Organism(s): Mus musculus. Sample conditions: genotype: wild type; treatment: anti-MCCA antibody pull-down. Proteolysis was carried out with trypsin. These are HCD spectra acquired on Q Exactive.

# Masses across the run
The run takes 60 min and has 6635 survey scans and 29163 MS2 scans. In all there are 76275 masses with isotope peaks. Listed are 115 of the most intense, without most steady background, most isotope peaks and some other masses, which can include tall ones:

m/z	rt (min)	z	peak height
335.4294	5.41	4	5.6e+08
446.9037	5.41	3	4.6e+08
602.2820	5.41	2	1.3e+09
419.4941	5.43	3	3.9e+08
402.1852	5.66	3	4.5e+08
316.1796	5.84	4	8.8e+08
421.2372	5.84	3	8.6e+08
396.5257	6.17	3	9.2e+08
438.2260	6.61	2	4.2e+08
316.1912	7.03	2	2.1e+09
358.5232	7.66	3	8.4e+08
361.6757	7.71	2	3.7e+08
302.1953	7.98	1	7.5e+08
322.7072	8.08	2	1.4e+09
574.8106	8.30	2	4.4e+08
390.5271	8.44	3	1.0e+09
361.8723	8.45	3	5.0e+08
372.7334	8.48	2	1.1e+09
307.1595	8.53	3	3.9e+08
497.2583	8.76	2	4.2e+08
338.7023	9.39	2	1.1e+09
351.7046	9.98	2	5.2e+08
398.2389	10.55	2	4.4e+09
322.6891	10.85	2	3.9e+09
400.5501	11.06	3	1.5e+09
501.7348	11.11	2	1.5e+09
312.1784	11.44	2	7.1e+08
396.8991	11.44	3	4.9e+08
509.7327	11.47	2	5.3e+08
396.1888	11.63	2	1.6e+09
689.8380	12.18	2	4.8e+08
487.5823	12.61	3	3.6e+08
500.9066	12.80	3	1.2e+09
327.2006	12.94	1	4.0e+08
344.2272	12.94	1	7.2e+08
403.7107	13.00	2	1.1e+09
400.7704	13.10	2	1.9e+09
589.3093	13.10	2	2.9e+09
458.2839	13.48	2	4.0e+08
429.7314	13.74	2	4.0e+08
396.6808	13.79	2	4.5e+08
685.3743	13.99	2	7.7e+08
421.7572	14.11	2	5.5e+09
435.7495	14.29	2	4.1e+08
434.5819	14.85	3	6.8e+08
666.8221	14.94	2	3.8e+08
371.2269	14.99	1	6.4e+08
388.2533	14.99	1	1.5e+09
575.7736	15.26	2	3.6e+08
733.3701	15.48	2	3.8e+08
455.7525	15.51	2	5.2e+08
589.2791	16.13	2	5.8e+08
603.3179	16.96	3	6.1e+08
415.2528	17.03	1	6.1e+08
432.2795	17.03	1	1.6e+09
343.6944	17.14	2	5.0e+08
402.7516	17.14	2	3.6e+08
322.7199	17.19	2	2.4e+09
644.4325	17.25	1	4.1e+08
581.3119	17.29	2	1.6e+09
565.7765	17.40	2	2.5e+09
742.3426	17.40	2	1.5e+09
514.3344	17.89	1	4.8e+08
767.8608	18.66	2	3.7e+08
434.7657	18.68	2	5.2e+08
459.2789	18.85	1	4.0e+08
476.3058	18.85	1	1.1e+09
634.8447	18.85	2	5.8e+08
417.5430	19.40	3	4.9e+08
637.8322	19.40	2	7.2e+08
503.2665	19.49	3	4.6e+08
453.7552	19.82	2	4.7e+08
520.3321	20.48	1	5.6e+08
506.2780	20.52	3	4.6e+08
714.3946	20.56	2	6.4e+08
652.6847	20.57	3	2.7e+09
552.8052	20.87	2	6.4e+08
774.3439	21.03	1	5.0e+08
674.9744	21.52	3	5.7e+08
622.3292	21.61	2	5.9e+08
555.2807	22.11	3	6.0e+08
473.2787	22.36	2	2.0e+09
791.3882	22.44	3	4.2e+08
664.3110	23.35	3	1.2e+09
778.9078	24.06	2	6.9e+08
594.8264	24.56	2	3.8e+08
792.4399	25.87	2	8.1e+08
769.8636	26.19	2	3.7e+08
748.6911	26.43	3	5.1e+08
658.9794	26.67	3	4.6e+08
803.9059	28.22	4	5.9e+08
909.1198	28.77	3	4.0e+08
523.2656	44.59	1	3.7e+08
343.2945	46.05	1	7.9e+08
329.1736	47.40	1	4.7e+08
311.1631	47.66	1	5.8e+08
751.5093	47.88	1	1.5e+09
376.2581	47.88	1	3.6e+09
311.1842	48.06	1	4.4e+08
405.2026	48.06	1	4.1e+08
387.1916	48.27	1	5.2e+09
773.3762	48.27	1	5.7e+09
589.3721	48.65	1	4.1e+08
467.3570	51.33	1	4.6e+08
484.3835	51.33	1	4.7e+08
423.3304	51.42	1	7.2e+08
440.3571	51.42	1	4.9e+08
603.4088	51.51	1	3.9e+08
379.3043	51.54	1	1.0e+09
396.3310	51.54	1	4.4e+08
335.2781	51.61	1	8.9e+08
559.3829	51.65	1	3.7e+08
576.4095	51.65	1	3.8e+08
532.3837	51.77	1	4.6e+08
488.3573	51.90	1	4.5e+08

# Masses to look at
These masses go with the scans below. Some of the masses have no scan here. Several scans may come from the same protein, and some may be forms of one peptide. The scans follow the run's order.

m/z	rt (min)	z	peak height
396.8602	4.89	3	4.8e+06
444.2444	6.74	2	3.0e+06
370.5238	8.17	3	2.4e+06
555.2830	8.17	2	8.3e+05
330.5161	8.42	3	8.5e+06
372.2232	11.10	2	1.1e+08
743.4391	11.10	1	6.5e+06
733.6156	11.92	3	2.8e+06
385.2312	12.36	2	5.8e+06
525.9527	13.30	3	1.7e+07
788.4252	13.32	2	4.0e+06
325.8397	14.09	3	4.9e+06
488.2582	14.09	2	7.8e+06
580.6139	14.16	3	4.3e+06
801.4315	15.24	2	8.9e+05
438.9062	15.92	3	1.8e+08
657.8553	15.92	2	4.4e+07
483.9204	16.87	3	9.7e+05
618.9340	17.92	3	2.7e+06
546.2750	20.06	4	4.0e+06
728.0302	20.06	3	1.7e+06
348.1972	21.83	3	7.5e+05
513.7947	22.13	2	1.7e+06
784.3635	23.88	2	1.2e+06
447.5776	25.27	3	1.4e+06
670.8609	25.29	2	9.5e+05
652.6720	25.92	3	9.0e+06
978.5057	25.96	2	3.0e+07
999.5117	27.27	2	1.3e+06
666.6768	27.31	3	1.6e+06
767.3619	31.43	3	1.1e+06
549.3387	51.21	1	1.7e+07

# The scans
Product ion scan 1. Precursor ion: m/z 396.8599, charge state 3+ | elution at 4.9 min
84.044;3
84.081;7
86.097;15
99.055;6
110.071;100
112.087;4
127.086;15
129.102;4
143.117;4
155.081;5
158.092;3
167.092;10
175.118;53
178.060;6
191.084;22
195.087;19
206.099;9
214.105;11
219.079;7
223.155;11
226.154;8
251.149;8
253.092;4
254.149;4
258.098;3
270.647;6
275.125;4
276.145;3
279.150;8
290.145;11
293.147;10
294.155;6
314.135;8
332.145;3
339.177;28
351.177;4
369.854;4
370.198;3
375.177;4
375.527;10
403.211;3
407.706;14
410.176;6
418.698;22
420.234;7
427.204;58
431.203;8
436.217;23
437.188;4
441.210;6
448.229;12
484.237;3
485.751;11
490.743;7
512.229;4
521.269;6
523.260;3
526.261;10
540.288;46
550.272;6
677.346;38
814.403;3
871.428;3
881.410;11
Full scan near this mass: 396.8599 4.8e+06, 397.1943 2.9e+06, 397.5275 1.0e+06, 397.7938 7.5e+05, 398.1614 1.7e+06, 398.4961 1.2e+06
Fragment annotation: 175.118 -> y1+ | 290.145 -> y2+ | 427.204 -> y3+ | 214.105 -> y3++ | 540.288 -> y4+ | 270.647 -> y4++ | 677.346 -> y5+ | 339.177 -> y5++ | 814.403 -> y6+ | 407.706 -> y6++ | 871.428 -> y7+ | 436.217 -> y7++ | 485.751 -> y8++ | 521.269 -> y9++ | 219.079 -> b2+ | 512.229 -> b5+ | 158.092 -> y1-NH3+ | 410.176 -> y3-NH3+ | 523.260 -> y4-NH3+ | 155.081 -> b2-CH4SO+ | 254.149 -> b3-CH4SO+ | 448.229 -> b5-CH4SO+ | 881.410 -> b8-H2O+ | 441.210 -> b8-H2O++ | 191.084 -> a2+ | 375.527 -> p-CH4SO+++ | 167.092 -> internal GH-CO | 195.087 -> internal GH | 223.155 -> internal HI-CO | 251.149 -> internal HI | 253.092 -> internal HD | 275.125 -> internal HH | 294.155 -> internal VGH | 332.145 -> internal GHH | 86.097 -> immonium L/I | 110.071 -> immonium H | 112.087 -> immonium R-NH3
Proposed peptide: M[Oxidation]AVGHHIHDR, probability 0.99
From: Myeloid leukemia factor 1 (Mlf1, Q8JZS2)

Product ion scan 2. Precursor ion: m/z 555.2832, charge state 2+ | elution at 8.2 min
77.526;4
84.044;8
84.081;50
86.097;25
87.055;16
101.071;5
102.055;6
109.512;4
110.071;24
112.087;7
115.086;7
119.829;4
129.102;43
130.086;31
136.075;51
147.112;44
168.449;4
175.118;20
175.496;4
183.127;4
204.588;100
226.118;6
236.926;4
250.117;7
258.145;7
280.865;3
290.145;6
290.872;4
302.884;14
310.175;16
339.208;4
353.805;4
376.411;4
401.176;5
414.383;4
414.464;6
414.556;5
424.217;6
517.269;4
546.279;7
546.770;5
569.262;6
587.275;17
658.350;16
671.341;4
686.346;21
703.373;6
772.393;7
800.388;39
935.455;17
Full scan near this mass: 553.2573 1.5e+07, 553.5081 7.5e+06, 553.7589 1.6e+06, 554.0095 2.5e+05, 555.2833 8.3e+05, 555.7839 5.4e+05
Fragment annotation: 147.112 -> y1+ | 310.175 -> y2+ | 424.217 -> y3+ | 401.176 -> b3+ | 587.275 -> b5+ | 686.346 -> b6+ | 800.388 -> b7+ | 129.102 -> y1-H2O+ | 130.086 -> y1-NH3+ | 569.262 -> b5-H2O+ | 102.055 -> a1+ | 658.350 -> a6+ | 772.393 -> a7+ | 546.279 -> p-H2O++ | 546.770 -> p-NH3++ | 84.044 -> immonium E-H2O | 84.081 -> immonium K-NH3 | 87.055 -> immonium N | 112.087 -> immonium R-NH3 | 136.075 -> immonium Y
Proposed peptide: ERDVSVNYK, probability 0.98
From: Sulfide:quinone oxidoreductase, mitochondrial (Sqor, Q9R112)

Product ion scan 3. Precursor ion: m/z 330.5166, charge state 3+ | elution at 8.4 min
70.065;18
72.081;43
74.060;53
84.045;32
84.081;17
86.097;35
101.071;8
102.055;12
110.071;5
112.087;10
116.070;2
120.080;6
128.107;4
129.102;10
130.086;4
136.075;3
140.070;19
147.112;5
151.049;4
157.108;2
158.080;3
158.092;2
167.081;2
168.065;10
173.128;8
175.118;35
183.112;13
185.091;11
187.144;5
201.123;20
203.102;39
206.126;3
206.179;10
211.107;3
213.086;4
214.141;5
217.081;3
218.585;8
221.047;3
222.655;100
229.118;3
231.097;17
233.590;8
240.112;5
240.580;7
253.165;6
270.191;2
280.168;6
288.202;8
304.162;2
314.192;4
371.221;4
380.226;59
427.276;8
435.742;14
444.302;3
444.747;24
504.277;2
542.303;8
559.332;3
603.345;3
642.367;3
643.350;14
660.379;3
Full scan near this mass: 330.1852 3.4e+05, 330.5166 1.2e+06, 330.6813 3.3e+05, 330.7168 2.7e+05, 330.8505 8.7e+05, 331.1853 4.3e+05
Fragment annotation: 175.118 -> y1+ | 444.302 -> y3+ | 222.655 -> y3++ | 559.332 -> y4+ | 280.168 -> y4++ | 660.379 -> y5+ | 380.226 -> y6++ | 444.747 -> y7++ | 231.097 -> b2+ | 157.108 -> y1-H2O+ | 158.092 -> y1-NH3+ | 314.192 -> y2-NH3+ | 427.276 -> y3-NH3+ | 214.141 -> y3-NH3++ | 542.303 -> y4-NH3+ | 642.367 -> y5-H2O+ | 643.350 -> y5-NH3+ | 371.221 -> y6-H2O++ | 435.742 -> y7-H2O++ | 213.086 -> b2-H2O+ | 74.060 -> a1+ | 203.102 -> a2+ | 173.128 -> internal VT-CO | 183.112 -> internal VT-H2O | 201.123 -> internal VT | 211.107 -> internal EV-H2O | 217.081 -> internal TD | 229.118 -> internal EV | 270.191 -> internal LR | 72.081 -> immonium V | 84.045 -> immonium E-H2O | 86.097 -> immonium L/I | 102.055 -> immonium E | 112.087 -> immonium R-NH3
Proposed peptide: TEVTDLRR, probability 0.99
From: Keratin, type I cytoskeletal 19 (Krt19, P19001) (or a close relative)

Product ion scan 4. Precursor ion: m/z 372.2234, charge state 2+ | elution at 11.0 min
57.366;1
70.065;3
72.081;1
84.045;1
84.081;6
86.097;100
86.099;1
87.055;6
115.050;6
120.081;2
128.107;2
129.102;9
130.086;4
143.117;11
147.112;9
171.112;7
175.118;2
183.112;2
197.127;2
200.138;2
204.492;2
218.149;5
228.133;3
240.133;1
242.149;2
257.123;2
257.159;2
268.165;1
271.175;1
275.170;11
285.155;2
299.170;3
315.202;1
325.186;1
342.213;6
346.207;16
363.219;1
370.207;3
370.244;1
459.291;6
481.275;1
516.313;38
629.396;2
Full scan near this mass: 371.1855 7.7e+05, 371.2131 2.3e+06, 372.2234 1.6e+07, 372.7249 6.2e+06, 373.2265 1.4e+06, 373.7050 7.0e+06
Fragment annotation: 147.112 -> y1+ | 218.149 -> y2+ | 275.170 -> y3+ | 346.207 -> y4+ | 459.291 -> y5+ | 516.313 -> y6+ | 629.396 -> y7+ | 315.202 -> y7++ | 115.050 -> b2+ | 228.133 -> b3+ | 285.155 -> b4+ | 129.102 -> y1-H2O+ | 130.086 -> y1-NH3+ | 257.159 -> y3-H2O+ | 87.055 -> a2+ | 200.138 -> a3+ | 363.219 -> p-H2O++ | 143.117 -> internal GL-CO | 171.112 -> internal GL | 242.149 -> internal GLA | 299.170 -> internal GLAG | 84.081 -> immonium K-NH3 | 86.097 -> immonium L/I
Proposed peptide: GGLGLAGAK, probability 0.99
From: Cytochrome b-c1 complex subunit 2, mitochondrial (Uqcrc2, Q9DB77)

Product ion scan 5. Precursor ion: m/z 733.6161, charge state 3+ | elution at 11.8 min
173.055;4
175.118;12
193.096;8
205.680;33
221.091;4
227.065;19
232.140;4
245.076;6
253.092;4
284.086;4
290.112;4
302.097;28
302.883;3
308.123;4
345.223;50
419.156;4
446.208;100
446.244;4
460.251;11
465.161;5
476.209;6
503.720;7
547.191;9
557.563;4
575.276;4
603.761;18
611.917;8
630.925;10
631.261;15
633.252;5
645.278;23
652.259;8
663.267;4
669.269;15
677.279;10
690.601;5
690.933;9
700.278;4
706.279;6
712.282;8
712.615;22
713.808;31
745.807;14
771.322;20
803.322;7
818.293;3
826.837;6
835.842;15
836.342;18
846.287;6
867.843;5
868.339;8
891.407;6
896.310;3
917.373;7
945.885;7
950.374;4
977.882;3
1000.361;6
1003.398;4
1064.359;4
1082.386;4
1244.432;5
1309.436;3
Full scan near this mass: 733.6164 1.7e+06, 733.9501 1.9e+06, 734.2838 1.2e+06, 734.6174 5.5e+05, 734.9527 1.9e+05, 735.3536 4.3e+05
Fragment annotation: 175.118 -> y1+ | 232.140 -> y2+ | 345.223 -> y3+ | 460.251 -> y4+ | 575.276 -> y5+ | 891.407 -> y7+ | 446.208 -> y7++ | 503.720 -> y8++ | 603.761 -> y10++ | 677.279 -> y11++ | 745.807 -> y12++ | 803.322 -> y13++ | 867.843 -> y14++ | 633.252 -> y15+++ | 977.882 -> y16++ | 652.259 -> y16+++ | 645.278 -> y11-CH4SO++ | 713.808 -> y12-CH4SO++ | 771.322 -> y13-CH4SO++ | 835.842 -> y14-CH4SO++ | 945.885 -> y16-CH4SO++ | 712.282 -> p-CH4SO+++ | 465.161 -> internal GYED | 547.191 -> internal DC[Carbamidomethyl]RD | 836.342 -> y14-CH4SO++ 13C | 868.339 -> y14++ 13C
Proposed peptide: [Carbamyl]-SNGYEDHM[Oxidation]AEDC[Carbamidomethyl]RDDIGR, probability 0.90
From: ELAV-like protein 1 (Elavl1, P70372)

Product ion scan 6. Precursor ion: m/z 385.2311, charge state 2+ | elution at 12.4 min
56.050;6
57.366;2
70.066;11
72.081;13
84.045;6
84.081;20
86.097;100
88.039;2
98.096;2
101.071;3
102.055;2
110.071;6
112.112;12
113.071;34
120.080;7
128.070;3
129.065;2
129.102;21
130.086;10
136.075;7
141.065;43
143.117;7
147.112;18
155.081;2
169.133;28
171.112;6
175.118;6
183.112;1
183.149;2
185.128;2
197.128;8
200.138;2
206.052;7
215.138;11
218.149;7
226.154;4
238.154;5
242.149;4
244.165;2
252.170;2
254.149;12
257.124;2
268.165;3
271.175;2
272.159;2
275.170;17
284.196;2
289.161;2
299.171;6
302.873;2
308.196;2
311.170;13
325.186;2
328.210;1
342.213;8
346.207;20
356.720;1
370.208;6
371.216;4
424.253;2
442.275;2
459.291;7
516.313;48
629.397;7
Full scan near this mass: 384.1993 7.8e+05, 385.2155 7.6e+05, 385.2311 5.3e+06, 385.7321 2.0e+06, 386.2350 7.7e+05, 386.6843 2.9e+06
Compared with scan 4, the neutral mass is about 26.02 Da heavier. Shared peaks include that scan's y1+, y2+, y3+, y4+, y5+, y6+ and y7+. Moved by the same mass: scan 4's b2+ to 141.065, b3+ to 254.149, b4+ to 311.170.
Fragment annotation: 147.112 -> y1+ | 218.149 -> y2+ | 275.170 -> y3+ | 346.207 -> y4+ | 459.291 -> y5+ | 516.313 -> y6+ | 629.397 -> y7+ | 84.045 -> b1+ | 141.065 -> b2+ | 254.149 -> b3+ | 311.170 -> b4+ | 424.253 -> b5+ | 129.102 -> y1-H2O+ | 130.086 -> y1-NH3+ | 200.138 -> y2-H2O+ | 56.050 -> a1+ | 113.071 -> a2+ | 226.154 -> a3+ | 101.071 -> internal AG-CO | 129.065 -> internal AG | 143.117 -> internal GL-CO | 171.112 -> internal GL | 185.128 -> internal LA | 242.149 -> internal GLA | 284.196 -> internal LGL | 299.171 -> internal GLAG | 84.081 -> immonium K-NH3 | 86.097 -> immonium L/I
Proposed peptide: [Delta:H(2)C(2)]-GGLGLAGAK, probability 0.90
From: Cytochrome b-c1 complex subunit 2, mitochondrial (Uqcrc2, Q9DB77)

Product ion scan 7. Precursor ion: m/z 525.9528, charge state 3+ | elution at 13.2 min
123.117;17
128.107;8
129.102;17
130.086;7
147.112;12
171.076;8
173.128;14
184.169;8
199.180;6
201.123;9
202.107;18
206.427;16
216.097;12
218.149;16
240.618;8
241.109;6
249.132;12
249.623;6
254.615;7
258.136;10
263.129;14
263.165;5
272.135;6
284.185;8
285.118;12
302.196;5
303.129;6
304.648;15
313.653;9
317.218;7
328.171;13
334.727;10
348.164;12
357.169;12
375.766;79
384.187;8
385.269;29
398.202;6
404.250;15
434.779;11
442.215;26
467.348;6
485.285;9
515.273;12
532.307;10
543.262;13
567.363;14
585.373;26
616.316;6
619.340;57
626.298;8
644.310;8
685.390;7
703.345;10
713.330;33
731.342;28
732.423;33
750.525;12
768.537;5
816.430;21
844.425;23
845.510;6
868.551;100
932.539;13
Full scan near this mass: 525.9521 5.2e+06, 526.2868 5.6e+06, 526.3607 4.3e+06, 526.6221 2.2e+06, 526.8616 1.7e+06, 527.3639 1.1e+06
Fragment annotation: 147.112 -> y1+ | 218.149 -> y2+ | 317.218 -> y3+ | 404.250 -> y4+ | 532.307 -> y5+ | 619.340 -> y6+ | 732.423 -> y7+ | 845.510 -> y8+ | 932.539 -> y9+ | 328.171 -> b3+ | 442.215 -> b4+ | 543.262 -> b5+ | 272.135 -> b5++ | 644.310 -> b6+ | 731.342 -> b7+ | 844.425 -> b8+ | 129.102 -> y1-H2O+ | 130.086 -> y1-NH3+ | 201.123 -> y2-NH3+ | 263.129 -> b5-H2O++ | 626.298 -> b6-H2O+ | 313.653 -> b6-H2O++ | 713.330 -> b7-H2O+ | 357.169 -> b7-H2O++ | 616.316 -> a6+ | 703.345 -> a7+ | 816.430 -> a8+ | 285.118 -> internal SQS-H2O | 303.129 -> internal SQS
Proposed peptide: RGNNTTSLLSQSVAK, probability 0.99
From: Cytochrome b-c1 complex subunit 2, mitochondrial (Uqcrc2, Q9DB77)

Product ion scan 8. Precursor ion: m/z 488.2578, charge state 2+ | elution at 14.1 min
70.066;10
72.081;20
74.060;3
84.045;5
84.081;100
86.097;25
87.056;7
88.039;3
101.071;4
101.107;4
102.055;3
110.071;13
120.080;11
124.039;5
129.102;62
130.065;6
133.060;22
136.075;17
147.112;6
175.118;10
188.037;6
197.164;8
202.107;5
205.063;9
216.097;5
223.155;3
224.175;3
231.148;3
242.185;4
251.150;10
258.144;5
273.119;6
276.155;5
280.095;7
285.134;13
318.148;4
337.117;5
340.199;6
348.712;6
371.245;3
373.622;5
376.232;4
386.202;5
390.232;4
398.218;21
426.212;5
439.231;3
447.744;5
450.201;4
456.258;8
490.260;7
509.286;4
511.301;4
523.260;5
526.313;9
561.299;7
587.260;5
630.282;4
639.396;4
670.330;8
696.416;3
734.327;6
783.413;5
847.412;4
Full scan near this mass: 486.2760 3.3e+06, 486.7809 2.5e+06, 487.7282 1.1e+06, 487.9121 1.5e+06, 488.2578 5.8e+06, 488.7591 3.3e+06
Fragment annotation: 133.060 -> y1+ | 280.095 -> y2+ | 337.117 -> y3+ | 450.201 -> y4+ | 587.260 -> y5+ | 734.327 -> y6+ | 847.412 -> y7+ | 242.185 -> b2+ | 526.313 -> b4+ | 639.396 -> b5+ | 696.416 -> b6+ | 348.712 -> b6++ | 216.097 -> y2-CH4SO+ | 273.119 -> y3-CH4SO+ | 386.202 -> y4-CH4SO+ | 523.260 -> y5-CH4SO+ | 670.330 -> y6-CH4SO+ | 783.413 -> y7-CH4SO+ | 224.175 -> b2-H2O+ | 371.245 -> b3-H2O+ | 509.286 -> b4-NH3+ | 340.199 -> b6-NH3++ | 101.107 -> a1+ | 456.258 -> p-CH4SO++ | 318.148 -> internal LGM[Oxidation] | 398.218 -> internal LFH | 511.301 -> internal LFHL | 84.081 -> immonium K-NH3 | 86.097 -> immonium L/I | 87.056 -> immonium N | 110.071 -> immonium H | 120.080 -> immonium F
Proposed peptide: KLFHLGM[Oxidation]N, probability 0.99
From: Sulfide:quinone oxidoreductase, mitochondrial (Sqor, Q9R112)

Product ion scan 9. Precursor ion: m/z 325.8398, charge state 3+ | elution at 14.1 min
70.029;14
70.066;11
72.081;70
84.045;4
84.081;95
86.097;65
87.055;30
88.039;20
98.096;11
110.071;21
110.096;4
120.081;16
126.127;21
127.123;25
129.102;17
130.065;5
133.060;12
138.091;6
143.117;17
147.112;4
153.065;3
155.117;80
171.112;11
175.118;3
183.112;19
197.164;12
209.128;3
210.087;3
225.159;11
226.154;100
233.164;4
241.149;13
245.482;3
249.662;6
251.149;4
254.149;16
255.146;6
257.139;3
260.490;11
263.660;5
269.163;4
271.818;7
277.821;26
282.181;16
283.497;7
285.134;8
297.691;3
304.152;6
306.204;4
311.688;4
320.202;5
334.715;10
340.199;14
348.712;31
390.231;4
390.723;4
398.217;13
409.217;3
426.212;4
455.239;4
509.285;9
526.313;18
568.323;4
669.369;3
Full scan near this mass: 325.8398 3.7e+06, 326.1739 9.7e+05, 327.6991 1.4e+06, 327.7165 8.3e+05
The same neutral mass as scan 8, in a different charge state and at about the same time. Shared peaks include that scan's b4+, b6++ and y1+.
Fragment annotation: 133.060 -> y1+ | 526.313 -> b4+ | 263.660 -> b4++ | 320.202 -> b5++ | 348.712 -> b6++ | 225.159 -> b2-NH3+ | 509.285 -> b4-NH3+ | 255.146 -> b4-NH3++ | 311.688 -> b5-NH3++ | 340.199 -> b6-NH3++ | 398.217 -> internal LFH | 455.239 -> internal FHLG | 84.081 -> immonium K-NH3 | 86.097 -> immonium L/I | 87.055 -> immonium N | 110.071 -> immonium H | 120.081 -> immonium F
Proposed peptide: KLFHLGM[Oxidation]N, probability 0.95
From: Sulfide:quinone oxidoreductase, mitochondrial (Sqor, Q9R112)

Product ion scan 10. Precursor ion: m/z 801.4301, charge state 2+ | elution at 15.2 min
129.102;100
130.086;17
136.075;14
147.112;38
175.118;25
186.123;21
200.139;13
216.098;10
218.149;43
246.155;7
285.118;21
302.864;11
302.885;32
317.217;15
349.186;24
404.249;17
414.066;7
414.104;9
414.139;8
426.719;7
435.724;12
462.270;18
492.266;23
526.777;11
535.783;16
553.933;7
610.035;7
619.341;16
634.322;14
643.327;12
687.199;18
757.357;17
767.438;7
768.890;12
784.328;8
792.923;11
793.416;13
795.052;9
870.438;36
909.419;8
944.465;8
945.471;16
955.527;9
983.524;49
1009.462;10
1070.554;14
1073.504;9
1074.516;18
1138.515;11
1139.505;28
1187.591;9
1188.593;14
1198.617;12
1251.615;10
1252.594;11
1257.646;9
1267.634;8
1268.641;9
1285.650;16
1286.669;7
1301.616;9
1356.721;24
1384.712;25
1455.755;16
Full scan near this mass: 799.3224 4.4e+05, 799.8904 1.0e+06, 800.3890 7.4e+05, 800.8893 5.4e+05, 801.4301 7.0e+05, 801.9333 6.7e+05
Fragment annotation: 147.112 -> y1+ | 218.149 -> y2+ | 317.217 -> y3+ | 404.249 -> y4+ | 619.341 -> y6+ | 757.357 -> b7+ | 870.438 -> b8+ | 435.724 -> b8++ | 983.524 -> b9+ | 492.266 -> b9++ | 1070.554 -> b10+ | 535.783 -> b10++ | 1198.617 -> b11+ | 1285.650 -> b12+ | 643.327 -> b12++ | 1384.712 -> b13+ | 1455.755 -> b14+ | 129.102 -> y1-H2O+ | 130.086 -> y1-NH3+ | 200.139 -> y2-H2O+ | 426.719 -> b8-H2O++ | 526.777 -> b10-H2O++ | 1267.634 -> b12-H2O+ | 634.322 -> b12-H2O++ | 955.527 -> a9+ | 1257.646 -> a12+ | 1356.721 -> a13+ | 792.923 -> p-NH3++ | 216.098 -> internal NT | 1268.641 -> b12-H2O+ 13C
Proposed peptide: [Delta:H(2)C(2)]-RGNNTTSLLSQSVAK, probability 0.40; alternatively anything else, probability 0.60
From: Cytochrome b-c1 complex subunit 2, mitochondrial (Uqcrc2, Q9DB77), if the peptide is right

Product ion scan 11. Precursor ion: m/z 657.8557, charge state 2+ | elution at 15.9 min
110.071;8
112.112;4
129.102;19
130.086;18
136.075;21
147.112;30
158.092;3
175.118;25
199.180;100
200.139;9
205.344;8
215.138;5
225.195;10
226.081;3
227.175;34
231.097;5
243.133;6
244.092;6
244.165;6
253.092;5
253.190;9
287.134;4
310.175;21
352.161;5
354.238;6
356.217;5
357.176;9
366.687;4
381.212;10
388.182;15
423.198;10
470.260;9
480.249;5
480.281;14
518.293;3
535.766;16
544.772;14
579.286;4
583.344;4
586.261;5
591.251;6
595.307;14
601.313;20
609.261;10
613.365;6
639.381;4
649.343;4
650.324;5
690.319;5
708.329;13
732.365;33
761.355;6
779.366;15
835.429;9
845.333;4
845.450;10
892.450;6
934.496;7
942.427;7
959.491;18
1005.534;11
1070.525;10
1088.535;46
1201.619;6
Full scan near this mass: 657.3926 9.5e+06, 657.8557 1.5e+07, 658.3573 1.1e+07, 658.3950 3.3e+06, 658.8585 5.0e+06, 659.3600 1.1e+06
Fragment annotation: 147.112 -> y1+ | 310.175 -> y2+ | 381.212 -> y3+ | 480.281 -> y4+ | 595.307 -> y5+ | 732.365 -> y6+ | 366.687 -> y6++ | 845.450 -> y7+ | 959.491 -> y8+ | 480.249 -> y8++ | 1088.535 -> y9+ | 544.772 -> y9++ | 1201.619 -> y10+ | 601.313 -> y10++ | 227.175 -> b2+ | 356.217 -> b3+ | 470.260 -> b4+ | 583.344 -> b5+ | 835.429 -> b7+ | 934.496 -> b8+ | 1005.534 -> b9+ | 129.102 -> y1-H2O+ | 130.086 -> y1-NH3+ | 1070.525 -> y9-H2O+ | 535.766 -> y9-H2O++ | 199.180 -> a2+ | 649.343 -> p-NH3++ | 215.138 -> internal IE-CO | 226.081 -> internal EN-H2O | 243.133 -> internal IE | 244.092 -> internal EN | 253.092 -> internal HD | 352.161 -> internal HDV | 357.176 -> internal IEN | 423.198 -> internal HDVA | 110.071 -> immonium H | 136.075 -> immonium Y
Proposed peptide: IIENLHDVAYK, probability 0.99
From: Cytochrome b-c1 complex subunit 2, mitochondrial (Uqcrc2, Q9DB77)

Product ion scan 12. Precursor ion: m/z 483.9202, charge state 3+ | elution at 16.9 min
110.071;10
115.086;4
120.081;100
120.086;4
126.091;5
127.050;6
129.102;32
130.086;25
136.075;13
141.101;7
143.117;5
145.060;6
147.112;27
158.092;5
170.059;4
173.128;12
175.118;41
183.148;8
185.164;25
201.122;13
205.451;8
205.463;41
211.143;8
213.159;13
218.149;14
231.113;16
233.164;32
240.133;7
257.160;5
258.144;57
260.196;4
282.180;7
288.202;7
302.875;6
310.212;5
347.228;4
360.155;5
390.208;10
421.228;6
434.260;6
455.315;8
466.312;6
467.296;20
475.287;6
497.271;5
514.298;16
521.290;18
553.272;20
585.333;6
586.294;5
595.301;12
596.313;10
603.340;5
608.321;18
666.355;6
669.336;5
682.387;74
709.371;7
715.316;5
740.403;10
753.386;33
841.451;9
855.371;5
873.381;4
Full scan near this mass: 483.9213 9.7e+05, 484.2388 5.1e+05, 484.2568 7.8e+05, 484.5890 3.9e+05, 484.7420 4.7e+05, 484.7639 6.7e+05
Fragment annotation: 147.112 -> y1+ | 218.149 -> y2+ | 475.287 -> y5+ | 603.340 -> y6+ | 740.403 -> y7+ | 841.451 -> y8+ | 421.228 -> y8++ | 595.301 -> y12++ | 129.102 -> y1-H2O+ | 130.086 -> y1-NH3+ | 201.122 -> y2-NH3+ | 585.333 -> y6-H2O+ | 586.294 -> y12-H2O++ | 233.164 -> a2+ | 240.133 -> internal ASV-H2O | 258.144 -> internal ASV | 110.071 -> immonium H | 120.081 -> immonium F
Proposed peptide: LFGGSFTHQASVAK, probability 0.99
From: Tripeptidyl-peptidase 1 (Tpp1, O89023)

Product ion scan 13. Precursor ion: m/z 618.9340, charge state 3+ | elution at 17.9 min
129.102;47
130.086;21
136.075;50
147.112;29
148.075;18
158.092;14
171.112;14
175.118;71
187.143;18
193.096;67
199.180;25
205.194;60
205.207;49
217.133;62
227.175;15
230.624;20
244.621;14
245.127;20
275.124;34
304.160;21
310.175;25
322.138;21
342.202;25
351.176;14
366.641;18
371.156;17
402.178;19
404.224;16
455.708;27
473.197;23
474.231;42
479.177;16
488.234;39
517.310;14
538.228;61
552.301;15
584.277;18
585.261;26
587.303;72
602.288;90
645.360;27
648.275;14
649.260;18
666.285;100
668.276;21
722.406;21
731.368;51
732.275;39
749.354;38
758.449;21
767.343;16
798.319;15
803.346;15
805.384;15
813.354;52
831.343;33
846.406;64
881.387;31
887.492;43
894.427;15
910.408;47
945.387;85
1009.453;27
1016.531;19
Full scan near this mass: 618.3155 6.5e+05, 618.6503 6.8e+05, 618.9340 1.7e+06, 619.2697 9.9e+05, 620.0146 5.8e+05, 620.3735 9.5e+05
Fragment annotation: 175.118 -> y1+ | 538.228 -> y4+ | 666.285 -> y5+ | 813.354 -> y6+ | 910.408 -> y7+ | 455.708 -> y7++ | 732.275 -> b7+ | 366.641 -> b7++ | 831.343 -> b8+ | 945.387 -> b9+ | 473.197 -> b9++ | 158.092 -> y1-NH3+ | 474.231 -> y4-CH4SO+ | 602.288 -> y5-CH4SO+ | 648.275 -> y5-H2O+ | 649.260 -> y5-NH3+ | 749.354 -> y6-CH4SO+ | 846.406 -> y7-CH4SO+ | 668.276 -> b7-CH4SO+ | 767.343 -> b8-CH4SO+ | 881.387 -> b9-CH4SO+ | 803.346 -> a8+
Proposed peptide: FGGM[Oxidation]HADVNPFQTM[Oxidation]DR, probability 0.90
From: Myeloid leukemia factor 1 (Mlf1, Q8JZS2)

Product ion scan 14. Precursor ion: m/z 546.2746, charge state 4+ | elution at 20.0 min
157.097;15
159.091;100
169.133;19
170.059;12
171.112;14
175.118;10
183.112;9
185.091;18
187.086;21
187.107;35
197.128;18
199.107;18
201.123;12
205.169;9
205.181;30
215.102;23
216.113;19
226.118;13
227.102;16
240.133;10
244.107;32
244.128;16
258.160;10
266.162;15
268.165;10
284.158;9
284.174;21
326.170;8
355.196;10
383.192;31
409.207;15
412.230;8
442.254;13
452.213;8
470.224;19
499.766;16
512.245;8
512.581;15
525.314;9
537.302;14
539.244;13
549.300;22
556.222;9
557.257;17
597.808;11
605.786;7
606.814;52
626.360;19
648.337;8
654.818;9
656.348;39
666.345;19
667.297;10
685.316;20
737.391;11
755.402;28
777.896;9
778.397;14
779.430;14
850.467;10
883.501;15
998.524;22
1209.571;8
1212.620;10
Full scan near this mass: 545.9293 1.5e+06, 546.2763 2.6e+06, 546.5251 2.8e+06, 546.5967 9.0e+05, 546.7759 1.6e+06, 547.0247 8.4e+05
Fragment annotation: 284.174 -> y2+ | 412.230 -> y3+ | 525.314 -> y4+ | 626.360 -> y5+ | 755.402 -> y6+ | 883.501 -> y7+ | 442.254 -> y7++ | 998.524 -> y8+ | 499.766 -> y8++ | 549.300 -> y9++ | 1212.620 -> y10+ | 606.814 -> y10++ | 656.348 -> y11++ | 777.896 -> y13++ | 185.091 -> b2+ | 284.158 -> b3+ | 355.196 -> b4+ | 470.224 -> b5+ | 557.257 -> b6+ | 685.316 -> b8+ | 266.162 -> y2-H2O+ | 737.391 -> y6-H2O+ | 597.808 -> y10-H2O++ | 452.213 -> b5-H2O+ | 539.244 -> b6-H2O+ | 667.297 -> b8-H2O+ | 157.097 -> a2+ | 169.133 -> internal PV-CO | 171.112 -> internal VA | 187.107 -> internal VD-CO | 197.128 -> internal PV | 215.102 -> internal VD | 216.113 -> internal GW-CO | 244.107 -> internal GW | 244.128 -> internal DK | 268.165 -> internal PVA | 383.192 -> internal PVAD | 159.091 -> immonium W | 778.397 -> y13++ 13C
Proposed peptide: SPVADSAGWVDVDKETLQHK, probability 0.99
From: Sulfide:quinone oxidoreductase, mitochondrial (Sqor, Q9R112)
Probable second peptide in the scan: TPEVDDEALEKFDK [z=3] - 199.107 -> b2+ | 409.207 -> y3+ | 537.302 -> y4+ | 666.345 -> y5+ | 779.430 -> y6+ | 850.467 -> y7+

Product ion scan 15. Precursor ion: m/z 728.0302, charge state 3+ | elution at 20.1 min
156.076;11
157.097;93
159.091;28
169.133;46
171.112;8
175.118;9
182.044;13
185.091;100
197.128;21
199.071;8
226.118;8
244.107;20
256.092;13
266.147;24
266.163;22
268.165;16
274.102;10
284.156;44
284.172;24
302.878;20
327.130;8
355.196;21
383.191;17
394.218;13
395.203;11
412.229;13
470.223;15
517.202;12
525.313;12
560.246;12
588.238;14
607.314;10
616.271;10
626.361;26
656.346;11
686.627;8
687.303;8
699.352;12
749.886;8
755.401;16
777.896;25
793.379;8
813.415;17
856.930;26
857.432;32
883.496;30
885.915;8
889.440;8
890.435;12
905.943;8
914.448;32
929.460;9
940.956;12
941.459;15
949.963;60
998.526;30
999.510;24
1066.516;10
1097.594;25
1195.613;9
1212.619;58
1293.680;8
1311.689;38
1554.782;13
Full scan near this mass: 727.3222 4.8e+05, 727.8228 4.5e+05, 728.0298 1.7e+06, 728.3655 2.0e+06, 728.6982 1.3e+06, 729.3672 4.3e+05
Same neutral mass as scan 14, in a different charge state and at about the same time. Recurring here: scan 14's y4+, y5+, y6+, y7+, y8+, y10+, y11++ and y13++.
Fragment annotation: 284.172 -> y2+ | 412.229 -> y3+ | 525.313 -> y4+ | 626.361 -> y5+ | 755.401 -> y6+ | 883.496 -> y7+ | 998.526 -> y8+ | 1097.594 -> y9+ | 1212.619 -> y10+ | 1311.689 -> y11+ | 656.346 -> y11++ | 1554.782 -> y13+ | 777.896 -> y13++ | 813.415 -> y14++ | 856.930 -> y15++ | 914.448 -> y16++ | 185.091 -> b2+ | 284.156 -> b3+ | 355.196 -> b4+ | 470.223 -> b5+ | 949.963 -> b18++ | 394.218 -> y3-H2O+ | 395.203 -> y3-NH3+ | 1293.680 -> y11-H2O+ | 266.147 -> b3-H2O+ | 940.956 -> b18-H2O++ | 157.097 -> a2+ | 169.133 -> internal PV-CO | 171.112 -> internal VA | 197.128 -> internal PV | 244.107 -> internal GW | 256.092 -> internal ADS-H2O | 268.165 -> internal PVA | 274.102 -> internal ADS | 383.191 -> internal PVAD | 159.091 -> immonium W | 857.432 -> y15++ 13C | 941.459 -> b18-H2O++ 13C
Proposed peptide: SPVADSAGWVDVDKETLQHK, probability 0.99
From: Sulfide:quinone oxidoreductase, mitochondrial (Sqor, Q9R112)

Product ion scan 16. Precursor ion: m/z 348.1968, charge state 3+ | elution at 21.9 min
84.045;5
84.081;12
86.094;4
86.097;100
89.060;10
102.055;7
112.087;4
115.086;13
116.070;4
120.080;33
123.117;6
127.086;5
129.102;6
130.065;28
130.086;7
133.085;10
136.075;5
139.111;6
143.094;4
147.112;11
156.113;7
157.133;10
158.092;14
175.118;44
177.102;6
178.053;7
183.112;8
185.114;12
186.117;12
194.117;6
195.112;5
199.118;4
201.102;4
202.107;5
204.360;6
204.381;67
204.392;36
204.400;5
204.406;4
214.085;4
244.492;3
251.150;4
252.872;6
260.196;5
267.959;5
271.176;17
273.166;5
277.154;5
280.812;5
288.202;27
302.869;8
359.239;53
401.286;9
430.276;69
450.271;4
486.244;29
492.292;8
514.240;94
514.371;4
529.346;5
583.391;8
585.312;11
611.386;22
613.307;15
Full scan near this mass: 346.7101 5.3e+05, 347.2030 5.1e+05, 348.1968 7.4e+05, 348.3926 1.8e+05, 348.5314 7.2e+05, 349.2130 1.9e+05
Fragment annotation: 175.118 -> y1+ | 288.202 -> y2+ | 359.239 -> y3+ | 430.276 -> y4+ | 529.346 -> y5+ | 199.118 -> b1+ | 514.240 -> b3+ | 613.307 -> b4+ | 158.092 -> y1-NH3+ | 271.176 -> y2-NH3+ | 486.244 -> a3+ | 585.312 -> a4+ | 84.045 -> immonium E-H2O | 86.097 -> immonium L/I | 102.055 -> immonium E | 112.087 -> immonium R-NH3
Proposed peptide: [Acetyl]-RWEVAALR, probability 0.85; alternatively anything else, probability 0.15
From: Cytochrome b-c1 complex subunit 2, mitochondrial (Uqcrc2, Q9DB77)

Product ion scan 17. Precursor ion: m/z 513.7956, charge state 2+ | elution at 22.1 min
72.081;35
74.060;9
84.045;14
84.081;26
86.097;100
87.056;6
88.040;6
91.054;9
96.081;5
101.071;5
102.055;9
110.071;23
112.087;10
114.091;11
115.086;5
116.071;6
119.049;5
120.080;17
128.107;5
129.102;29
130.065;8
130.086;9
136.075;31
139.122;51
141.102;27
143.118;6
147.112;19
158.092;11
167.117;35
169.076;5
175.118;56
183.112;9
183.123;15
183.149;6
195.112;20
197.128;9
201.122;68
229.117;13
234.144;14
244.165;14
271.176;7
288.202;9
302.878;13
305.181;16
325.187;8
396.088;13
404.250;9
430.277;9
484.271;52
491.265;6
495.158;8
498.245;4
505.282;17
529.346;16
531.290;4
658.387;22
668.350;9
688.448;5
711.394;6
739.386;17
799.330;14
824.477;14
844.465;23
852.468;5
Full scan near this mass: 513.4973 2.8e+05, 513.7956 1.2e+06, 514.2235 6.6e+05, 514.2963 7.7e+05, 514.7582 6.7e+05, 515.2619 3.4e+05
Relative to scan 16, the neutral mass is about 15.99 Da lighter. The peaks in common include that scan's y1+, y2+, y4+ and y5+. Shifted by that mass: that scan's b1+ to 183.123, b3+ to 498.245.
Fragment annotation: 175.118 -> y1+ | 288.202 -> y2+ | 430.277 -> y4+ | 529.346 -> y5+ | 658.387 -> y6+ | 844.465 -> y7+ | 183.123 -> b1+ | 498.245 -> b3+ | 668.350 -> b5+ | 739.386 -> b6+ | 852.468 -> b7+ | 158.092 -> y1-NH3+ | 271.176 -> y2-NH3+ | 711.394 -> a6+ | 824.477 -> a7+ | 505.282 -> p-NH3++ | 72.081 -> immonium V | 84.045 -> immonium E-H2O | 86.097 -> immonium L/I | 102.055 -> immonium E | 112.087 -> immonium R-NH3
Proposed peptide: [Delta:H(2)C(2)]-RWEVAALR, probability 0.85; alternatively anything else, probability 0.15
From: Cytochrome b-c1 complex subunit 2, mitochondrial (Uqcrc2, Q9DB77)

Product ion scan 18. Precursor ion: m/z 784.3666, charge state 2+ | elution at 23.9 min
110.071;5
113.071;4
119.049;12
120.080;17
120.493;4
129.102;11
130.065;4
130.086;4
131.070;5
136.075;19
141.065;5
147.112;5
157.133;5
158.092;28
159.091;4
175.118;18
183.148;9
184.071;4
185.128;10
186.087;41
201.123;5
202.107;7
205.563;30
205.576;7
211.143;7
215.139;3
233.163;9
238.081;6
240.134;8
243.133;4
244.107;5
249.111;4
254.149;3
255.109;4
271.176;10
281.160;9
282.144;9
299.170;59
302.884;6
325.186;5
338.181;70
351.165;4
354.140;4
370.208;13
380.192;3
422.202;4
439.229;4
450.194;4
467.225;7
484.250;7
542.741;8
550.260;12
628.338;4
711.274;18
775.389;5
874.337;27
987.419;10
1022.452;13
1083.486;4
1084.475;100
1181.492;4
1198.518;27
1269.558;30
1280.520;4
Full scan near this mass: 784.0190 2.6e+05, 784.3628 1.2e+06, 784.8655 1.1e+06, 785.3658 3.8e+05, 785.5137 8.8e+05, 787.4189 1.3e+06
Fragment annotation: nothing assigned
Proposed peptide: unassigned

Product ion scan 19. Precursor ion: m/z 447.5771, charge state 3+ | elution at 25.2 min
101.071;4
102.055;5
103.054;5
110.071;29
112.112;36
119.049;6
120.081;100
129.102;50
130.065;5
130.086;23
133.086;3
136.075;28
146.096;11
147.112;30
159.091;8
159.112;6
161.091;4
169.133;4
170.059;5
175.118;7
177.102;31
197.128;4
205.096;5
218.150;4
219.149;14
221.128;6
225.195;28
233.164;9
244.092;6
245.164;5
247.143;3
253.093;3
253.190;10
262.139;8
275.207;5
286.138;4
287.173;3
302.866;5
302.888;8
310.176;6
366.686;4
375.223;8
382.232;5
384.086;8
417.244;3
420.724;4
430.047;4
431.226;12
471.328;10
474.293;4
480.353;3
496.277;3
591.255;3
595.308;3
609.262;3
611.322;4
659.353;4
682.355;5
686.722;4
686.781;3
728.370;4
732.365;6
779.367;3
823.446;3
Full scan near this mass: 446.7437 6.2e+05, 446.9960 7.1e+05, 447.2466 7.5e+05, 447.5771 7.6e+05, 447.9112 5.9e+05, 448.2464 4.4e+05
Relative to scan 11, the neutral mass is about 26.01 Da heavier. Recurring here: that scan's y1+, y2+, y5+, y6+ and y6++. Moved by the same mass: that scan's b2+ to 253.190, b3+ to 382.232, b4+ to 496.277.
Fragment annotation: 147.112 -> y1+ | 310.176 -> y2+ | 595.308 -> y5+ | 732.365 -> y6+ | 366.686 -> y6++ | 253.190 -> b2+ | 382.232 -> b3+ | 496.277 -> b4+ | 431.226 -> b7++ | 129.102 -> y1-H2O+ | 130.086 -> y1-NH3+ | 112.112 -> a1+ | 225.195 -> a2+ | 286.138 -> internal DVA | 102.055 -> immonium E | 110.071 -> immonium H | 136.075 -> immonium Y
Proposed peptide: [Delta:H(2)C(2)]-IIENLHDVAYK, probability 0.85; alternatively anything else, probability 0.15
From: Cytochrome b-c1 complex subunit 2, mitochondrial (Uqcrc2, Q9DB77)

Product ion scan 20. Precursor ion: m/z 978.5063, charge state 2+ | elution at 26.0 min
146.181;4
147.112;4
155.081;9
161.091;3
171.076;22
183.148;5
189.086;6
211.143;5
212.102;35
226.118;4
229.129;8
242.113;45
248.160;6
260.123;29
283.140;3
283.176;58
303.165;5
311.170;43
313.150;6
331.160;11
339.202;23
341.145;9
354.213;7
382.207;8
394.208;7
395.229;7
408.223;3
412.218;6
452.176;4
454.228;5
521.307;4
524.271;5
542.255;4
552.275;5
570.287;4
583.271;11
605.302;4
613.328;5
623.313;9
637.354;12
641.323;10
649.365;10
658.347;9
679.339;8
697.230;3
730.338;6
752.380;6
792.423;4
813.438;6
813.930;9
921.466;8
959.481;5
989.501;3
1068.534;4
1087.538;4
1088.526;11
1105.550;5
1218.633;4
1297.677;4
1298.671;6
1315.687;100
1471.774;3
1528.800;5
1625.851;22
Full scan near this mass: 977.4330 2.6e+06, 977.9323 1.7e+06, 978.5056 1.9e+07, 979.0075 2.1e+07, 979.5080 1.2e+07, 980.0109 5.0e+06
Fragment annotation: 147.112 -> y1+ | 248.160 -> y2+ | 395.229 -> y3+ | 524.271 -> y4+ | 637.354 -> y5+ | 752.380 -> y6+ | 1105.550 -> y9+ | 1218.633 -> y10+ | 1315.687 -> y11+ | 658.347 -> y11++ | 1471.774 -> y13+ | 1528.800 -> y14+ | 1625.851 -> y15+ | 189.086 -> b2+ | 260.123 -> b3+ | 331.160 -> b4+ | 542.255 -> b7+ | 641.323 -> b8+ | 959.481 -> y8-H2O+ | 1087.538 -> y9-H2O+ | 1088.526 -> y9-NH3+ | 1297.677 -> y11-H2O+ | 1298.671 -> y11-NH3+ | 171.076 -> b2-H2O+ | 242.113 -> b3-H2O+ | 313.150 -> b4-H2O+ | 623.313 -> b8-H2O+ | 161.091 -> a2+ | 303.165 -> a4+ | 613.328 -> a8+ | 155.081 -> internal PG | 183.148 -> internal PL-CO | 211.143 -> internal PL | 212.102 -> internal PGG | 226.118 -> internal QP | 283.140 -> internal APGG | 311.170 -> internal PGGV | 339.202 -> internal PLQ | 341.145 -> internal PQD | 408.223 -> internal PGGVP | 454.228 -> internal PQDL | 521.307 -> internal PGGVPL | 583.271 -> internal PQDLE | 679.339 -> internal PLQPQD | 730.338 -> internal PQDLEF
Proposed peptide: TSAAPGGVPLQPQDLEFTK, probability 0.99
From: Cytochrome b-c1 complex subunit 2, mitochondrial (Uqcrc2, Q9DB77)

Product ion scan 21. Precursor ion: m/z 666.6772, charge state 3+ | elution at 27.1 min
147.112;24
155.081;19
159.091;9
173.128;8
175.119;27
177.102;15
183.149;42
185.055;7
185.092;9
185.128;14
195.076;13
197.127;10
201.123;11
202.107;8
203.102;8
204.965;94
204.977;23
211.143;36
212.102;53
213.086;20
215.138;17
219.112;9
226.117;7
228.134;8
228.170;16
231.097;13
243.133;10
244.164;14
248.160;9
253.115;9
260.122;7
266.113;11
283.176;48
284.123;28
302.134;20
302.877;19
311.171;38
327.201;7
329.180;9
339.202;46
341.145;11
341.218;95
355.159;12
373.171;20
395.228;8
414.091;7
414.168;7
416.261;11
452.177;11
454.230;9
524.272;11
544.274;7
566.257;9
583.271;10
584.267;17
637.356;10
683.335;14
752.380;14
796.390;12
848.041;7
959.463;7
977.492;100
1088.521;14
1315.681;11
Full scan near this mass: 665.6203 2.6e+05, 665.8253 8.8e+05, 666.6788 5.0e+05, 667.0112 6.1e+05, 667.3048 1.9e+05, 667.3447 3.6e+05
Relative to scan 20, this peptide measures about 42.01 Da heavier. Shared peaks include scan 20's y1+, y2+, y3+, y4+, y5+, y6+ and y11+. Shifted by that mass: that scan's b2+ to 231.097, b3+ to 302.134, b4+ to 373.171, b7+ to 584.267, b8+ to 683.335.
Fragment annotation: 147.112 -> y1+ | 248.160 -> y2+ | 395.228 -> y3+ | 524.272 -> y4+ | 637.356 -> y5+ | 752.380 -> y6+ | 977.492 -> y8+ | 1315.681 -> y11+ | 231.097 -> b2+ | 302.134 -> b3+ | 373.171 -> b4+ | 584.267 -> b7+ | 683.335 -> b8+ | 1088.521 -> y9-NH3+ | 544.274 -> y9-H2O++ | 213.086 -> b2-H2O+ | 284.123 -> b3-H2O+ | 355.159 -> b4-H2O+ | 566.257 -> b7-H2O+ | 203.102 -> a2+ | 212.102 -> internal PGG | 226.117 -> internal APG | 311.171 -> internal PGGV | 339.202 -> internal PLQ | 341.145 -> internal PQD | 454.230 -> internal PQDL | 583.271 -> internal PQDLE
Proposed peptide: [Acetyl]-TSAAPGGVPLQPQDLEFTK, probability 0.85; alternatively anything else, probability 0.15
From: Cytochrome b-c1 complex subunit 2, mitochondrial (Uqcrc2, Q9DB77)

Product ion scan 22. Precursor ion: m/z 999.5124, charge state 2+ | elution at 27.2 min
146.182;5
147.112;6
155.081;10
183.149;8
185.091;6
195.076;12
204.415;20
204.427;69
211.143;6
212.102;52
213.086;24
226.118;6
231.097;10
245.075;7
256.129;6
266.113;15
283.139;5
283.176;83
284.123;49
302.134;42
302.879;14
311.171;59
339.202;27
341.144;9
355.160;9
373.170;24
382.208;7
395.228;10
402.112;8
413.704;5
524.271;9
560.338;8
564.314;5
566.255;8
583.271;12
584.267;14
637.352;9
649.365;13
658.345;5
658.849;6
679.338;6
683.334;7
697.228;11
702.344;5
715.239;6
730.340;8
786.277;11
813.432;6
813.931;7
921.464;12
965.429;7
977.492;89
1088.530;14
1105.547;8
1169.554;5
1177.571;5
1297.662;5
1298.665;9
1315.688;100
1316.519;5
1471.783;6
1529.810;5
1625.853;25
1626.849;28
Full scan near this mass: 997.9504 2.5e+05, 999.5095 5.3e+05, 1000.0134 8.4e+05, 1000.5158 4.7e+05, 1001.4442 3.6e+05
Same neutral mass as scan 21, in a different charge state and at about the same time. Recurring here: scan 21's b7+, b8+, y1+, y3+, y4+, y5+, y8+ and y11+.
Fragment annotation: 147.112 -> y1+ | 395.228 -> y3+ | 524.271 -> y4+ | 637.352 -> y5+ | 977.492 -> y8+ | 1105.547 -> y9+ | 1315.688 -> y11+ | 658.345 -> y11++ | 1471.783 -> y13+ | 1625.853 -> y15+ | 813.432 -> y15++ | 231.097 -> b2+ | 302.134 -> b3+ | 373.170 -> b4+ | 584.267 -> b7+ | 683.334 -> b8+ | 1088.530 -> y9-NH3+ | 1297.662 -> y11-H2O+ | 1298.665 -> y11-NH3+ | 213.086 -> b2-H2O+ | 284.123 -> b3-H2O+ | 355.160 -> b4-H2O+ | 566.255 -> b7-H2O+ | 155.081 -> internal PG | 183.149 -> internal PL-CO | 211.143 -> internal PL | 212.102 -> internal PGG | 226.118 -> internal QP | 283.139 -> internal APGG | 311.171 -> internal PGGV | 339.202 -> internal PLQ | 341.144 -> internal PQD | 564.314 -> internal PLQPQ | 583.271 -> internal PQDLE | 679.338 -> internal PLQPQD | 730.340 -> internal PQDLEF | 658.849 -> y11++ 13C | 813.931 -> y15++ 13C | 1626.849 -> y15+ 13C
Proposed peptide: [Acetyl]-TSAAPGGVPLQPQDLEFTK, probability 0.80; alternatively anything else, probability 0.20
From: Cytochrome b-c1 complex subunit 2, mitochondrial (Uqcrc2, Q9DB77), if the peptide is right

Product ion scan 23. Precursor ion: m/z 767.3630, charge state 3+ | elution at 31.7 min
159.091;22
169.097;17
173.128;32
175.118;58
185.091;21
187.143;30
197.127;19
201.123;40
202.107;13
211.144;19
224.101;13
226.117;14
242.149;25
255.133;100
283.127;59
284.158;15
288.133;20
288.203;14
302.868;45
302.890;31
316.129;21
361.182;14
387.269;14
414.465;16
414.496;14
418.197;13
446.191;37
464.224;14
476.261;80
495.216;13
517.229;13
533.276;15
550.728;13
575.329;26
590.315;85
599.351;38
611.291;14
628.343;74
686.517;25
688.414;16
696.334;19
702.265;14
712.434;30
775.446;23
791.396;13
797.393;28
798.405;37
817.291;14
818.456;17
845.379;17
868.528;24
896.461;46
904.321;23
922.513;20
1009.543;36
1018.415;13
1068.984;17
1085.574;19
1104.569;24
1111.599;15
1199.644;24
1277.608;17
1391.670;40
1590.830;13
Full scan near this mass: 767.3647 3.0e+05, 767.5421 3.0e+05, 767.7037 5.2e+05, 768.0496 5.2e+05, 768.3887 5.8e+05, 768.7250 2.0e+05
Fragment annotation: 175.118 -> y1+ | 476.261 -> y4+ | 575.329 -> y5+ | 688.414 -> y6+ | 775.446 -> y7+ | 922.513 -> y8+ | 1009.543 -> y9+ | 702.265 -> b6+ | 817.291 -> b7+ | 904.321 -> b8+ | 550.728 -> b10-H2O++
Proposed peptide: ERDDGEDSLTATSFSLVPFGR at M+1, probability 0.99
From: Myeloid leukemia factor 1 (Mlf1, Q8JZS2)

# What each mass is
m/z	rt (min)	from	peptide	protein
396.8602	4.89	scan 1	M[Oxidation]AVGHHIHDR	Mlf1
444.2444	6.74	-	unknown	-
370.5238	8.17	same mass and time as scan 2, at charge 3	ERDVSVNYK	Sqor
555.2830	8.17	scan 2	ERDVSVNYK	Sqor
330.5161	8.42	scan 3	TEVTDLRR	Krt19 (or a close relative)
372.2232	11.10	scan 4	GGLGLAGAK	Uqcrc2
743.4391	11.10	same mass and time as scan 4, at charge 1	GGLGLAGAK	Uqcrc2
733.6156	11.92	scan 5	[Carbamyl]-SNGYEDHM[Oxidation]AEDC[Carbamidomethyl]RDDIGR	Elavl1
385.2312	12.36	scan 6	[Delta:H(2)C(2)]-GGLGLAGAK	Uqcrc2
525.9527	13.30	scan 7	RGNNTTSLLSQSVAK	Uqcrc2
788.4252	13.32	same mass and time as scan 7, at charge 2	RGNNTTSLLSQSVAK	Uqcrc2
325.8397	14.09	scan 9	KLFHLGM[Oxidation]N	Sqor
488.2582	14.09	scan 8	KLFHLGM[Oxidation]N	Sqor
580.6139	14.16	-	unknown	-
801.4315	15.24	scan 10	[Delta:H(2)C(2)]-RGNNTTSLLSQSVAK (only a guess)	Uqcrc2, if the peptide is right
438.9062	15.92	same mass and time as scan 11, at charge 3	IIENLHDVAYK	Uqcrc2
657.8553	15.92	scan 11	IIENLHDVAYK	Uqcrc2
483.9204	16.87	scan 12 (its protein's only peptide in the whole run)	LFGGSFTHQASVAK	Tpp1 (rests on one peptide)
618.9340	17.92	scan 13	FGGM[Oxidation]HADVNPFQTM[Oxidation]DR	Mlf1
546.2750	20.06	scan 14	SPVADSAGWVDVDKETLQHK	Sqor
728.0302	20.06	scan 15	SPVADSAGWVDVDKETLQHK	Sqor
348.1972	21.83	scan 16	[Acetyl]-RWEVAALR	Uqcrc2
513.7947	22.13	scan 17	[Delta:H(2)C(2)]-RWEVAALR	Uqcrc2
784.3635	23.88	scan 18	unknown	-
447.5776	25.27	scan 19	[Delta:H(2)C(2)]-IIENLHDVAYK	Uqcrc2
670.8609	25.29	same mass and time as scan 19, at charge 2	[Delta:H(2)C(2)]-IIENLHDVAYK	Uqcrc2
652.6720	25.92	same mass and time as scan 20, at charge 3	TSAAPGGVPLQPQDLEFTK	Uqcrc2
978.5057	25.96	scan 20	TSAAPGGVPLQPQDLEFTK	Uqcrc2
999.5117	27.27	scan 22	[Acetyl]-TSAAPGGVPLQPQDLEFTK (uncertain)	Uqcrc2, if the peptide is right
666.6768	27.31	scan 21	[Acetyl]-TSAAPGGVPLQPQDLEFTK	Uqcrc2
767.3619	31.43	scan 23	ERDDGEDSLTATSFSLVPFGR at M+1	Mlf1
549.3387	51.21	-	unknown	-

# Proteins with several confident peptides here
- Scans 1, 13 and 23: 3 peptides of Myeloid leukemia factor 1 (Mlf1, Q8JZS2). These scans cover residues 56-92 and 169-178 of its 282 residues.
- Scans 2, 8, 9, 14 and 15: 3 peptides of Sulfide:quinone oxidoreductase, mitochondrial (Sqor, Q9R112). These scans cover residues 252-260, 307-326 and 443-450 of its 450 residues.
- Scans 4, 6, 7, 11, 16, 17, 19, 20 and 21: 5 peptides of Cytochrome b-c1 complex subunit 2, mitochondrial (Uqcrc2, Q9DB77). These scans cover residues 24-42, 148-155, 173-183, 242-250 and 301-315 of its 453 residues. Scans 10 and 22 may belong here too.